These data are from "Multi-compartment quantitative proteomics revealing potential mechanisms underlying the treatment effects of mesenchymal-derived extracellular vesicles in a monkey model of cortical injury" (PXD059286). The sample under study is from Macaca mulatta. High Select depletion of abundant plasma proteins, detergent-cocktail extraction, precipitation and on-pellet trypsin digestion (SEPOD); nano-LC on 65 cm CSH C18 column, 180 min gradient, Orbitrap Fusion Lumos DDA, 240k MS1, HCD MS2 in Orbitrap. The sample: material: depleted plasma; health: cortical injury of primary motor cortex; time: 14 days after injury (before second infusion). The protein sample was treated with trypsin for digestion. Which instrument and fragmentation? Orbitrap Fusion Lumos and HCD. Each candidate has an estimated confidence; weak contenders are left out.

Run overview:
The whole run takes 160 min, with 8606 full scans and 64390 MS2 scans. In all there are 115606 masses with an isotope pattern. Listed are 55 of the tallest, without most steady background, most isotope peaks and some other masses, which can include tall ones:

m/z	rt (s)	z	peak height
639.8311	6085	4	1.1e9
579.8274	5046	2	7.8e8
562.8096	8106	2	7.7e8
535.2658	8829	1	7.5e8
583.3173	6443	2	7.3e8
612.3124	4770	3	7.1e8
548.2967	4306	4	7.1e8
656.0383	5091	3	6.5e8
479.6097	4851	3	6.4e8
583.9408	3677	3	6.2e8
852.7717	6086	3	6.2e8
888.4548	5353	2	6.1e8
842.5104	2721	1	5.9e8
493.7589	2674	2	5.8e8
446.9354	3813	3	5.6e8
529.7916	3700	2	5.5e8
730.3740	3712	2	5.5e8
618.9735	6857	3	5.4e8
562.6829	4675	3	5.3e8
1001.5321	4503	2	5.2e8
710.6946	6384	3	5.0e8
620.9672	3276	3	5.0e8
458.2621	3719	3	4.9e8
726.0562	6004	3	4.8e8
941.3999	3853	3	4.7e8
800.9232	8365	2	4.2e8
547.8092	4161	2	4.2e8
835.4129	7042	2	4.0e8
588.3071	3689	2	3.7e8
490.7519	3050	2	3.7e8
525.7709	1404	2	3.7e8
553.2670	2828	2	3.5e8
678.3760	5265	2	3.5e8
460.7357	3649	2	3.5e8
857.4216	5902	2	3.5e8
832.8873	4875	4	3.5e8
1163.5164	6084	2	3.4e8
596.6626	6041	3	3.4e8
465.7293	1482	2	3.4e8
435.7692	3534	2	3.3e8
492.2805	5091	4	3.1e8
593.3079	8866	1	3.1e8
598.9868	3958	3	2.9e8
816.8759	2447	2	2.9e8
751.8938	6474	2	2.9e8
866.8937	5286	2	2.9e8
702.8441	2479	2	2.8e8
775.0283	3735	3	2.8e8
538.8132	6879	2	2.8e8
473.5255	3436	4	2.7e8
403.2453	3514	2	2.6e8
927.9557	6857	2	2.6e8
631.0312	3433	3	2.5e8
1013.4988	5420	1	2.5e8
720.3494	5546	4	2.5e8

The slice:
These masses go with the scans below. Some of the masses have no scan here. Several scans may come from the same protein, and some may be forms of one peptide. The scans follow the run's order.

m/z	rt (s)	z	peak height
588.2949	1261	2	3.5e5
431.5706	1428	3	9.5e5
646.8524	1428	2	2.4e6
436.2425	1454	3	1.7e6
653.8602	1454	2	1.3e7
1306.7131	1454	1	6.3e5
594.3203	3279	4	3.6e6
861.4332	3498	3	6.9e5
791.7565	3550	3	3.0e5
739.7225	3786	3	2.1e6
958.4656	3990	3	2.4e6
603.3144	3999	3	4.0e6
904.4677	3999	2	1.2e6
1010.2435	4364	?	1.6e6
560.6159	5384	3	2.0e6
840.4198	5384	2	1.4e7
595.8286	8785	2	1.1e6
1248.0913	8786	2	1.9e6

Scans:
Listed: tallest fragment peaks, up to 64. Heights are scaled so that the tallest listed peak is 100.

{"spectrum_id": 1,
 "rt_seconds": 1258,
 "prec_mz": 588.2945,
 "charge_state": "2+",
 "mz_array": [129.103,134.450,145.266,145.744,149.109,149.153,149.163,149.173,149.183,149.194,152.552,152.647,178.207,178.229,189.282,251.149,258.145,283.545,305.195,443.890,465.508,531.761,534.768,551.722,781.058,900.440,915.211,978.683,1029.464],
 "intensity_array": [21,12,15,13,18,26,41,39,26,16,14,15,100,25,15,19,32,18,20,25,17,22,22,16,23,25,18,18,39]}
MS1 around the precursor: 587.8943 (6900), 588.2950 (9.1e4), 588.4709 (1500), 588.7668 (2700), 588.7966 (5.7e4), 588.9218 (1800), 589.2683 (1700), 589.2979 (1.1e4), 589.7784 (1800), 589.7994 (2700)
Putative peptide: none found

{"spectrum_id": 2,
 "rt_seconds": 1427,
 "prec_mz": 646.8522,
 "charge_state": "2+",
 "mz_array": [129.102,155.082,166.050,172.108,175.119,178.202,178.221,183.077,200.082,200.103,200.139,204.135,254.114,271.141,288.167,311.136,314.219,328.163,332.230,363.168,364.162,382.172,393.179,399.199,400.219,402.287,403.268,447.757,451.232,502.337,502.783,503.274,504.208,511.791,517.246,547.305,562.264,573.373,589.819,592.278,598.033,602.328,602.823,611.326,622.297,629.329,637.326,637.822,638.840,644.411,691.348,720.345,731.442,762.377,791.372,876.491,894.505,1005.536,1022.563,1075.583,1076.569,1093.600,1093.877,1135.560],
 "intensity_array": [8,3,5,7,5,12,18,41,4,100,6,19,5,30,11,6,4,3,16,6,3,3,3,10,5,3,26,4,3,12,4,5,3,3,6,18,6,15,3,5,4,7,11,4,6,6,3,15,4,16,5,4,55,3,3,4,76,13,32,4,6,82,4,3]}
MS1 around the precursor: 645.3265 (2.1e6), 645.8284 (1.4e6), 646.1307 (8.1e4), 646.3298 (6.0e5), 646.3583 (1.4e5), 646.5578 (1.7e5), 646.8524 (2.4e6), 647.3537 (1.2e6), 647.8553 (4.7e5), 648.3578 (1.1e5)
Putative peptide: AQAQYSAAVAKGK
Probability correct: 99%
Next best: none found
From: Inter-alpha-trypsin inhibitor heavy chain 4 (EGK_11564, G7ML30)
Annotation: y1-H2O = 129.102, a2 = 172.108, b2-NH3 = 183.077, b2 = 200.103, int AK = 200.139, y2 = 204.135, b3-NH3 = 254.114, b3 = 271.141, y3-H2O = 314.219, int QAQ = 328.163, y3 = 332.230, int AQY = 363.168, b4-NH3 = 382.172, int YSAA = 393.179, b4 = 399.199, y4 = 403.268, y9++ = 447.757, y5 = 502.337, y10-H2O++ = 502.783, y10-NH3++ = 503.274, y10++ = 511.791, y11++ = 547.305, b5 = 562.264, y6 = 573.373, y12-H2O++ = 602.328, y12-NH3++ = 602.823, y7 = 644.411, y8 = 731.442, b8 = 791.372, y9-H2O = 876.491, y9 = 894.505, y10-NH3 = 1005.536, y10 = 1022.563, y11-H2O = 1075.583, y11-NH3 = 1076.569, y11 = 1093.600

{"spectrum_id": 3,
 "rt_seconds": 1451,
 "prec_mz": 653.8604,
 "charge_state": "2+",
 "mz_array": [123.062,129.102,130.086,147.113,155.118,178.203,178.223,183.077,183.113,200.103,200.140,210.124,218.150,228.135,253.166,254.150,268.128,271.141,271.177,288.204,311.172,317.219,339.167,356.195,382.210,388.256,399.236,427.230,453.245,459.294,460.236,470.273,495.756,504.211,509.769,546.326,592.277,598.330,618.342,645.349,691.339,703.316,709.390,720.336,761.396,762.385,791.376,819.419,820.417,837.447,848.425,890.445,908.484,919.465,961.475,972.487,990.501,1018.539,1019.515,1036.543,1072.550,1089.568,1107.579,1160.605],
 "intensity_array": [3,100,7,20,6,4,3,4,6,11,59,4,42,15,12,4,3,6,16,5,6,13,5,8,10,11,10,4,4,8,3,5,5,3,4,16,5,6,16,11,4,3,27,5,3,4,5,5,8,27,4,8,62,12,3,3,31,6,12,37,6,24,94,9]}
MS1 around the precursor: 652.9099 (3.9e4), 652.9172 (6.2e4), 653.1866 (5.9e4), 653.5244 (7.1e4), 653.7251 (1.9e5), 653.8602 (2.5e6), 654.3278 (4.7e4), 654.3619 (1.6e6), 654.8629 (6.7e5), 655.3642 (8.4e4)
Putative peptide: AKAQAQYSAAVAK
Probability correct: 99%
Next best: none found
From: Inter-alpha-trypsin inhibitor heavy chain 4 (EGK_11564, G7ML30)
Annotation: y1-H2O = 129.102, y1-NH3 = 130.086, y1 = 147.113, b2-NH3 = 183.113, int AQ = 200.103, b2 = 200.140, y2 = 218.150, b3-H2O = 253.166, b3-NH3 = 254.150, int AQA = 271.141, b3 = 271.177, y3 = 317.219, b4-NH3 = 382.210, y4 = 388.256, b4 = 399.236, b5-NH3 = 453.245, y5 = 459.294, b9++ = 460.236, b5 = 470.273, b10++ = 495.756, y10-H2O++ = 509.769, y6 = 546.326, b6 = 598.330, y12++ = 618.342, p-NH3++ = 645.349, y7 = 709.390, b7 = 761.396, y8-NH3 = 820.417, y8 = 837.447, b8 = 848.425, y9 = 908.484, b9 = 919.465, b10-H2O = 972.487, b10 = 990.501, y10-H2O = 1018.539, y10-NH3 = 1019.515, y10 = 1036.543, b11-NH3 = 1072.550, b11 = 1089.568, y11 = 1107.579, b12 = 1160.605

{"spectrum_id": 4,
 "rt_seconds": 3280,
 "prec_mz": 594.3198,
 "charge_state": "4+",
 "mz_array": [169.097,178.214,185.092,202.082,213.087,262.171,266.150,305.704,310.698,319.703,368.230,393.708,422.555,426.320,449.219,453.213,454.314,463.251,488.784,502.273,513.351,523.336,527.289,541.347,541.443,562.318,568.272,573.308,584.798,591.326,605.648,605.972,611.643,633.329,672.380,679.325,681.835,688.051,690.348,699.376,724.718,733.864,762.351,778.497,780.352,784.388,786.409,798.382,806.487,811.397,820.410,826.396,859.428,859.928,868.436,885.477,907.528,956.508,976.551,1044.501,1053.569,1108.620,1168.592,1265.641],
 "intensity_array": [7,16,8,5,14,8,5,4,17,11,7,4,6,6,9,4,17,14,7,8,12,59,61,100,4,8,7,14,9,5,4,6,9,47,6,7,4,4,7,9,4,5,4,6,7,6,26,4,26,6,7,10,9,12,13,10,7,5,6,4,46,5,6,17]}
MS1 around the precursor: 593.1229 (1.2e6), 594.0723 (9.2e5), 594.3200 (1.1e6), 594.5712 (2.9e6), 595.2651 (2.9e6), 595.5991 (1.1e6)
Putative peptide: RLAISPPATSNPDPAVSHVTNTK isolated at M+1
Probability correct: 99%
Next best: none found
From: a variant or close relative of Inter-alpha-trypsin inhibitor heavy chain 4 (EGK_11564, G7ML30)
Annotation: int PA = 169.097, int SP = 185.092, int SN = 202.082, int PD = 213.087, b5-H2O++ = 262.171, int PPA = 266.150, b6-H2O++ = 310.698, b6++ = 319.703, b7++ = 368.230, y7++ = 393.708, y12+++ = 422.555, a4 = 426.320, b4 = 454.314, y4 = 463.251, b10-H2O++ = 488.784, a5 = 513.351, b5-H2O = 523.336, y10++ = 527.289, b5 = 541.347, y5 = 562.318, int PPATSN = 568.272, y11++ = 584.798, int PAVSHV = 591.326, y18+++ = 611.643, y12++ = 633.329, y13-NH3++ = 681.835, y13++ = 690.348, y6 = 699.376, y14++ = 733.864, a8 = 778.497, y15++ = 784.388, y7 = 786.409, b8 = 806.487, y16-NH3++ = 811.397, y17-H2O++ = 859.428, y17-NH3++ = 859.928, y17++ = 868.436, y8 = 885.477, b9 = 907.528, y9 = 956.508, b10-H2O = 976.551, y10 = 1053.569, b11 = 1108.620, y11 = 1168.592, y12 = 1265.641

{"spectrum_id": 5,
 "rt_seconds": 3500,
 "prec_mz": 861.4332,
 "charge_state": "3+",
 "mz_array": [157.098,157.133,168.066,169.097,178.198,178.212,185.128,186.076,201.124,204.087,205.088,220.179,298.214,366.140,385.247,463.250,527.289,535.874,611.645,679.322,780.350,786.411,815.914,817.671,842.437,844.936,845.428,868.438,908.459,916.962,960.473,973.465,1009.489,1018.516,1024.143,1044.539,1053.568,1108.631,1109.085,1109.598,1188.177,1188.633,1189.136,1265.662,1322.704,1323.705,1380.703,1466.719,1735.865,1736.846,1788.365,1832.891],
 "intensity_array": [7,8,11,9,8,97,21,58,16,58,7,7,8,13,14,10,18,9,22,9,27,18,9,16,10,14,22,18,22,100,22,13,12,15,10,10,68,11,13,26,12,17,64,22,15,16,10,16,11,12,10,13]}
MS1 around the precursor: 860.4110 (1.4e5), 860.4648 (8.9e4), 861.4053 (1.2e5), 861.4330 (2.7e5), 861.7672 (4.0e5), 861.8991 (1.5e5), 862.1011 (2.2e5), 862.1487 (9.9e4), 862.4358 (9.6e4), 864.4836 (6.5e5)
Putative peptide: LAISPPATSNPDPAVSHVTNTK with O-linked sugar of composition HexNAc1Hex1 (+365.132 Da) (unlocalised)
Probability correct: 90%
Next best: none found
From: a variant or close relative of Inter-alpha-trypsin inhibitor heavy chain 4 (EGK_11564, G7ML30)
Annotation: a2 = 157.133, oxonium HexNAc-2H2O = 168.066, int PA = 169.097, b2 = 185.128, oxonium HexNAc-H2O = 186.076, int IS = 201.124, oxonium HexNAc = 204.087, b3 = 298.214, oxonium HexHexNAc = 366.140, b4 = 385.247, y4 = 463.250, y10++ = 527.289, y7 = 786.411, y17++ = 868.438, y18-NH3++ = 908.459, y18++ = 916.962, y19++ = 960.473, y10 = 1053.568, Y0++ = 1109.085, y12 = 1265.662, y14 = 1466.719, y17 = 1735.865, y18 = 1832.891

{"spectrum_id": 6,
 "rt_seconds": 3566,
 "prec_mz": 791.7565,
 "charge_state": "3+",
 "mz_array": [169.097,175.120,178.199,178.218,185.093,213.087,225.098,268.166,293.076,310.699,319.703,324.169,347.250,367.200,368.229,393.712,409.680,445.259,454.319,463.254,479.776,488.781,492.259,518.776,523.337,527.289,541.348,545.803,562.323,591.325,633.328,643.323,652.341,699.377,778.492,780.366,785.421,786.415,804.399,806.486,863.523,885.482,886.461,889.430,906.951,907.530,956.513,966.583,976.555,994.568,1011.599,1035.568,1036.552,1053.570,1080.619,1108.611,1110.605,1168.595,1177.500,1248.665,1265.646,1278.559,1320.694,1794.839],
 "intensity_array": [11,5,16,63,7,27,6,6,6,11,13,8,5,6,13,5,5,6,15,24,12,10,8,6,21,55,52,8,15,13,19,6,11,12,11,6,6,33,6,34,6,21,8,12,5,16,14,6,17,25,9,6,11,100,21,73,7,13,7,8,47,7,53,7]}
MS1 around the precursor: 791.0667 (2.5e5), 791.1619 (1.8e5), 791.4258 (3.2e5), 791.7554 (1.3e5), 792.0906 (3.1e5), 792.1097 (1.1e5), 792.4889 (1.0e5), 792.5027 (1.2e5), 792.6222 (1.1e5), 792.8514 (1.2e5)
Putative peptide: RLAISPPATSNPDPAVSHVTNTK
Probability correct: 99%
Next best: none found
From: a variant or close relative of Inter-alpha-trypsin inhibitor heavy chain 4 (EGK_11564, G7ML30)
Annotation: int PA = 169.097, int SP = 185.093, int PD = 213.087, int SH = 225.098, int PAV = 268.166, b6-H2O++ = 310.699, b6++ = 319.703, int VSH = 324.169, int PPAT = 367.200, b7++ = 368.229, y7++ = 393.712, b9-H2O++ = 445.259, b4 = 454.319, y4 = 463.254, b10-H2O++ = 488.781, int PAVSH = 492.259, y10-NH3++ = 518.776, b5-H2O = 523.337, y10++ = 527.289, b5 = 541.348, b11-H2O++ = 545.803, y5 = 562.323, int PAVSHV = 591.325, y12++ = 633.328, b13-NH3++ = 652.341, y6 = 699.377, a8 = 778.492, b16-H2O++ = 785.421, y7 = 786.415, b8 = 806.486, y8 = 885.482, b9 = 907.530, y9 = 956.513, b10-H2O = 976.555, b10 = 994.568, y10-H2O = 1035.568, y10-NH3 = 1036.552, y10 = 1053.570, a11 = 1080.619, b11 = 1108.611, y11 = 1168.595, y12 = 1265.646, b13 = 1320.694

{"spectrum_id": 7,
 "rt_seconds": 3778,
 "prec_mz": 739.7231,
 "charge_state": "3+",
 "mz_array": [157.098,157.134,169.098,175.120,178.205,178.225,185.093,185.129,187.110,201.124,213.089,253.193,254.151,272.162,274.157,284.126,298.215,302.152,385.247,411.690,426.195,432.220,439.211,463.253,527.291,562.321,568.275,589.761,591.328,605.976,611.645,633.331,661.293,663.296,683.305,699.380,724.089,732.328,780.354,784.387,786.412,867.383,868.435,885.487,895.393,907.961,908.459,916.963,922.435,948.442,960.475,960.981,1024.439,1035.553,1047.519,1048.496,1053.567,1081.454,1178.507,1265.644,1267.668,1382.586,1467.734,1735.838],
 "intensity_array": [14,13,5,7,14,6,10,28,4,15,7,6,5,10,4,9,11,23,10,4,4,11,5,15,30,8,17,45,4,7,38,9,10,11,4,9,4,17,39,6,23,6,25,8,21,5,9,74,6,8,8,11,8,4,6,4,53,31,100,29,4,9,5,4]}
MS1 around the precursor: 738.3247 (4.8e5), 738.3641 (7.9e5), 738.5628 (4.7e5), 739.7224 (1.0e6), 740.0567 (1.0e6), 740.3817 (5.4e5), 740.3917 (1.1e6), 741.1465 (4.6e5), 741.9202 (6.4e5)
Relative to scan 6, the neutral mass is about 156.10 Da lighter. Shared peaks include that scan's y5, y6, y7, y8, y10, y10++, y12 and y12++. Shifted by that mass: scan 6's b4 to 298.215 (b3 here), b5 to 385.247 (b4 here).
Putative peptide: LAISPPATSNPDPAVSHVTNTK
Probability correct: 99%
Next best: none found
From: a variant or close relative of Inter-alpha-trypsin inhibitor heavy chain 4 (EGK_11564, G7ML30)
Annotation: a2 = 157.134, b2 = 185.129, int AIS-H2O = 254.151, int AIS = 272.162, int DPA = 284.126, b3 = 298.215, b4 = 385.247, y4 = 463.253, y10++ = 527.291, y5 = 562.321, int PPATSN = 568.275, int PAVSHV = 591.328, y12++ = 633.331, y6 = 699.380, y15++ = 784.387, y7 = 786.412, y17++ = 868.435, y8 = 885.487, y18-H2O++ = 907.961, y18-NH3++ = 908.459, y18++ = 916.963, y19++ = 960.475, y19++ M+1 = 960.981, y10-H2O = 1035.553, y10 = 1053.567, y12 = 1265.644, y17 = 1735.838

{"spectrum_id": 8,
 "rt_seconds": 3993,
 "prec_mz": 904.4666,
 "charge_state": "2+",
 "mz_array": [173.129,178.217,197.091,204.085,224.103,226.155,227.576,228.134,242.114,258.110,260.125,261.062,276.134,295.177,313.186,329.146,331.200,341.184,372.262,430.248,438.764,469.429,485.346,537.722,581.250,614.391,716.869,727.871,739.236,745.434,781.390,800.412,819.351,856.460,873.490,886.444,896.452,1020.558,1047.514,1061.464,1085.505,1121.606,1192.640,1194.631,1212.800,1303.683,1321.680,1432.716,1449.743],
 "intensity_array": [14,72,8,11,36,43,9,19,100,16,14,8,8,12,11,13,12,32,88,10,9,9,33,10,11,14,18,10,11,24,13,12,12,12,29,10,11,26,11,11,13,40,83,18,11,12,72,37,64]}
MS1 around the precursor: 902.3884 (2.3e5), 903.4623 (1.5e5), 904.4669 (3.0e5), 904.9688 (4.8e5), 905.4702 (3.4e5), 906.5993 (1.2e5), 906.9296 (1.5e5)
Putative peptide: ASTVQEATFQMELPKK
Probability correct: 99%
Next best: none found
From: Inter-alpha-trypsin inhibitor heavy chain 4 (EGK_11564, G7ML30)
Annotation: int PK = 226.155, int VQ = 228.134, b3-H2O = 242.114, int QE = 258.110, b3 = 260.125, int FQ = 276.134, int QEA = 329.146, b4-H2O = 341.184, y3 = 372.262, y4 = 485.346, y5 = 614.391, y12-NH3++ = 716.869, y6 = 745.434, y7-NH3 = 856.460, y7 = 873.490, y8 = 1020.558, y9 = 1121.606, y10 = 1192.640, y11-H2O = 1303.683, y11 = 1321.680, y12-NH3 = 1432.716, y12 = 1449.743

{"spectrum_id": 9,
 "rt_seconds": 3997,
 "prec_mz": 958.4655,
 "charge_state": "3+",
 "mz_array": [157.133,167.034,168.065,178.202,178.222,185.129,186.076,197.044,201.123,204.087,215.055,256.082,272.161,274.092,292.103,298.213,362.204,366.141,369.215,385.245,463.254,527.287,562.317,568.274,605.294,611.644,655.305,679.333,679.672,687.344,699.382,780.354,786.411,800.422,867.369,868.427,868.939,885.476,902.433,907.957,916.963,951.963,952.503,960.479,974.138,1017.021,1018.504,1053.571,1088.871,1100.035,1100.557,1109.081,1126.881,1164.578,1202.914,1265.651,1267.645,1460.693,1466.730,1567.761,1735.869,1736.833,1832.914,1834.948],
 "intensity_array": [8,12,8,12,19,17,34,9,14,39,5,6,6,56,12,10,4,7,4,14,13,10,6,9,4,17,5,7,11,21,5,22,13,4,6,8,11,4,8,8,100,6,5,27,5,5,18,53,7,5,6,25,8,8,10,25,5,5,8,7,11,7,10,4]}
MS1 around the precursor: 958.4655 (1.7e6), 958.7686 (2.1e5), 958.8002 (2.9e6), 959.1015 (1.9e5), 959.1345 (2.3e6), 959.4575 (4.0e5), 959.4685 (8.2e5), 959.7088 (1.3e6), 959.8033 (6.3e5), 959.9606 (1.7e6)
Putative peptide: LAISPPATSNPDPAVSHVTNTK and O-linked sugar of composition HexNAc1Hex1NeuAc1 (+656.228 Da), position not fixed by the fragments
Probability correct: 90%
Next best: none found
From: a variant or close relative of Inter-alpha-trypsin inhibitor heavy chain 4 (EGK_11564, G7ML30)
Annotation: a2 = 157.133, oxonium HexNAc-2H2O = 168.065, b2 = 185.129, oxonium HexNAc-H2O = 186.076, int IS = 201.123, oxonium HexNAc = 204.087, int AIS = 272.161, oxonium NeuAc-H2O = 274.092, oxonium NeuAc = 292.103, b3 = 298.213, y3 = 362.204, oxonium HexHexNAc = 366.141, int AISP = 369.215, b4 = 385.245, y4 = 463.254, y10++ = 527.287, y5 = 562.317, int PPATSN = 568.274, y6 = 699.382, y7 = 786.411, y17++ = 868.427, y8 = 885.476, y18-H2O++ = 907.957, y18++ = 916.963, y19-NH3++ = 951.963, b10 = 952.503, y19++ = 960.479, y20++ = 1017.021, y10 = 1053.571, Y0++ = 1109.081, b12 = 1164.578, y12 = 1265.651, y14 = 1466.730, y15 = 1567.761, y17 = 1735.869, y18 = 1832.914

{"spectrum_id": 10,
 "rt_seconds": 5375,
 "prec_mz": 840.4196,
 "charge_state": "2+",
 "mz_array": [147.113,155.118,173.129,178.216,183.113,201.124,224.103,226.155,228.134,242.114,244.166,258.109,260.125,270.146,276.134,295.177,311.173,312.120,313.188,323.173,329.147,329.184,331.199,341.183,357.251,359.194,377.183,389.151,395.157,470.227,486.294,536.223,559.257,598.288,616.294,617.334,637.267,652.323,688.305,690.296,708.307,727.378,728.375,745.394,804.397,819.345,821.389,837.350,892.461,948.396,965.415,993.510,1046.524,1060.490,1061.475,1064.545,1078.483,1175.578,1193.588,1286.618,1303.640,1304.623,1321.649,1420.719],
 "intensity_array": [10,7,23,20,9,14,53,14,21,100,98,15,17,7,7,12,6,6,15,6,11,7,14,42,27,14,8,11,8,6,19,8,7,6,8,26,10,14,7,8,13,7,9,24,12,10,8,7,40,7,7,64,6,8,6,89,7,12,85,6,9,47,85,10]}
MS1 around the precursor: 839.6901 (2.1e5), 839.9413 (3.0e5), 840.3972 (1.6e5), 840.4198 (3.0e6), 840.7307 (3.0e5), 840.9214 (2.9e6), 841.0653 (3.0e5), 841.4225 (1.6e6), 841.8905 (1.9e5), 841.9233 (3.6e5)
Relative to scan 8, this peptide measures about 128.09 Da lighter. Shared peaks include that scan's b3. Shifted by that mass: that scan's y3 to 244.166 (y2 here), y4 to 357.251 (y3 here), y5 to 486.294 (y4 here), y6 to 617.334 (y5 here), y7 to 745.394 (y6 here).
Putative peptide: ASTVQEATFQMELPK
Probability correct: 99%
Next best: none found
From: Inter-alpha-trypsin inhibitor heavy chain 4 (EGK_11564, G7ML30)
Annotation: y1 = 147.113, int TV-CO = 173.129, int TV-H2O = 183.113, int TV = 201.124, y2-H2O = 226.155, int VQ = 228.134, b3-H2O = 242.114, y2 = 244.166, int QE = 258.109, b3 = 260.125, int FQ = 276.134, int TVQ-H2O = 311.173, int QEA = 329.147, int TVQ = 329.184, a4 = 331.199, b4-H2O = 341.183, y3 = 357.251, b4 = 359.194, int TFQ = 377.183, int QME = 389.151, b5-NH3 = 470.227, y4 = 486.294, int FQME = 536.223, b6-H2O = 598.288, b6 = 616.294, y5 = 617.334, y11-H2O++ = 652.323, y6-H2O = 727.378, y6 = 745.394, y7 = 892.461, y8 = 993.510, y9 = 1064.545, y10-H2O = 1175.578, y10 = 1193.588, y11-H2O = 1303.640, y11-NH3 = 1304.623, y11 = 1321.649, y12 = 1420.719

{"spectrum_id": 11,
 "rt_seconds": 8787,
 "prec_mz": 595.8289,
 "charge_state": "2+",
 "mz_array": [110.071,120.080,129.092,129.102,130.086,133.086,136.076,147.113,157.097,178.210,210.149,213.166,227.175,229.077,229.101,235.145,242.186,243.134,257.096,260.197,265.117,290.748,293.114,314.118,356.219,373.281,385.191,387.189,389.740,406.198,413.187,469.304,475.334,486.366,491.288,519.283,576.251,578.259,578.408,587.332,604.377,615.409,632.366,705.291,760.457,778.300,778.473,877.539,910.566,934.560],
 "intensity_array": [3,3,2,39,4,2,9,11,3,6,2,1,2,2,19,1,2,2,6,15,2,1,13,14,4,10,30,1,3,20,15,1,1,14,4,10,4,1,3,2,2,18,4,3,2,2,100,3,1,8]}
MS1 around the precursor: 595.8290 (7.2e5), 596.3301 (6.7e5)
Putative peptide: C(pyrocam)LGVYELLLK
Probability correct: 75%
Next best: none found
From: Inter-alpha-trypsin inhibitor heavy chain 4 (EGK_11564, G7ML30), if the peptide is right
Annotation: y1-H2O = 129.102, y1-NH3 = 130.086, immonium Y = 136.076, y1 = 147.113, int GV = 157.097, int LL = 227.175, a2 = 229.101, y2-H2O = 242.186, int EL = 243.134, b2 = 257.096, y2 = 260.197, int YE-CO = 265.117, int YE = 293.114, b3 = 314.118, int ELL = 356.219, y3 = 373.281, a4 = 385.191, y6++ = 389.740, int YEL = 406.198, b4 = 413.187, int ELLL = 469.304, y4 = 486.366, int YELL = 519.283, b5 = 576.251, y5 = 615.409, b6 = 705.291, y6-H2O = 760.457, y6 = 778.473, y7 = 877.539, y8 = 934.560

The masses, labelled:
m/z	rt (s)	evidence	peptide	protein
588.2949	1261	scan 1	unknown	-
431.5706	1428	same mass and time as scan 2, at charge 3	AQAQYSAAVAKGK	Inter-alpha-trypsin inhibitor heavy chain 4 (G7ML30)
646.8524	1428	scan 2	AQAQYSAAVAKGK	Inter-alpha-trypsin inhibitor heavy chain 4 (G7ML30)
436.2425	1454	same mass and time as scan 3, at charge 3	AKAQAQYSAAVAK	Inter-alpha-trypsin inhibitor heavy chain 4 (G7ML30)
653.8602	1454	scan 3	AKAQAQYSAAVAK	Inter-alpha-trypsin inhibitor heavy chain 4 (G7ML30)
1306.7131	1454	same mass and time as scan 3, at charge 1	AKAQAQYSAAVAK	Inter-alpha-trypsin inhibitor heavy chain 4 (G7ML30)
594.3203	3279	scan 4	RLAISPPATSNPDPAVSHVTNTK isolated at M+1	a variant or close relative of Inter-alpha-trypsin inhibitor heavy chain 4 (G7ML30)
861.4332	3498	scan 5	LAISPPATSNPDPAVSHVTNTK with O-linked sugar of composition HexNAc1Hex1 (+365.132 Da); the site is not settled	a variant or close relative of Inter-alpha-trypsin inhibitor heavy chain 4 (G7ML30)
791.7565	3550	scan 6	RLAISPPATSNPDPAVSHVTNTK	a variant or close relative of Inter-alpha-trypsin inhibitor heavy chain 4 (G7ML30)
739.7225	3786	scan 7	LAISPPATSNPDPAVSHVTNTK	a variant or close relative of Inter-alpha-trypsin inhibitor heavy chain 4 (G7ML30)
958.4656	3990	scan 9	LAISPPATSNPDPAVSHVTNTK, carrying O-linked sugar of composition HexNAc1Hex1NeuAc1 (+656.228 Da) at an undetermined site	a variant or close relative of Inter-alpha-trypsin inhibitor heavy chain 4 (G7ML30)
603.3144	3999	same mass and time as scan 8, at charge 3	ASTVQEATFQMELPKK	Inter-alpha-trypsin inhibitor heavy chain 4 (G7ML30)
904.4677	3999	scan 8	ASTVQEATFQMELPKK	Inter-alpha-trypsin inhibitor heavy chain 4 (G7ML30)
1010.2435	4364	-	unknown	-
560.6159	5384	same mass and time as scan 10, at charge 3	ASTVQEATFQMELPK	Inter-alpha-trypsin inhibitor heavy chain 4 (G7ML30)
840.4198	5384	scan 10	ASTVQEATFQMELPK	Inter-alpha-trypsin inhibitor heavy chain 4 (G7ML30)
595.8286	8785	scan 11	C(pyrocam)LGVYELLLK (uncertain)	Inter-alpha-trypsin inhibitor heavy chain 4 (G7ML30), if the peptide is right
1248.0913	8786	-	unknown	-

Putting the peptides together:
- Scans 2, 3, 4, 5, 6, 7, 8, 9 and 10: 6 peptides of Inter-alpha-trypsin inhibitor heavy chain 4 (EGK_11564, G7ML30) or of its close relatives. Scan 11 may belong here too.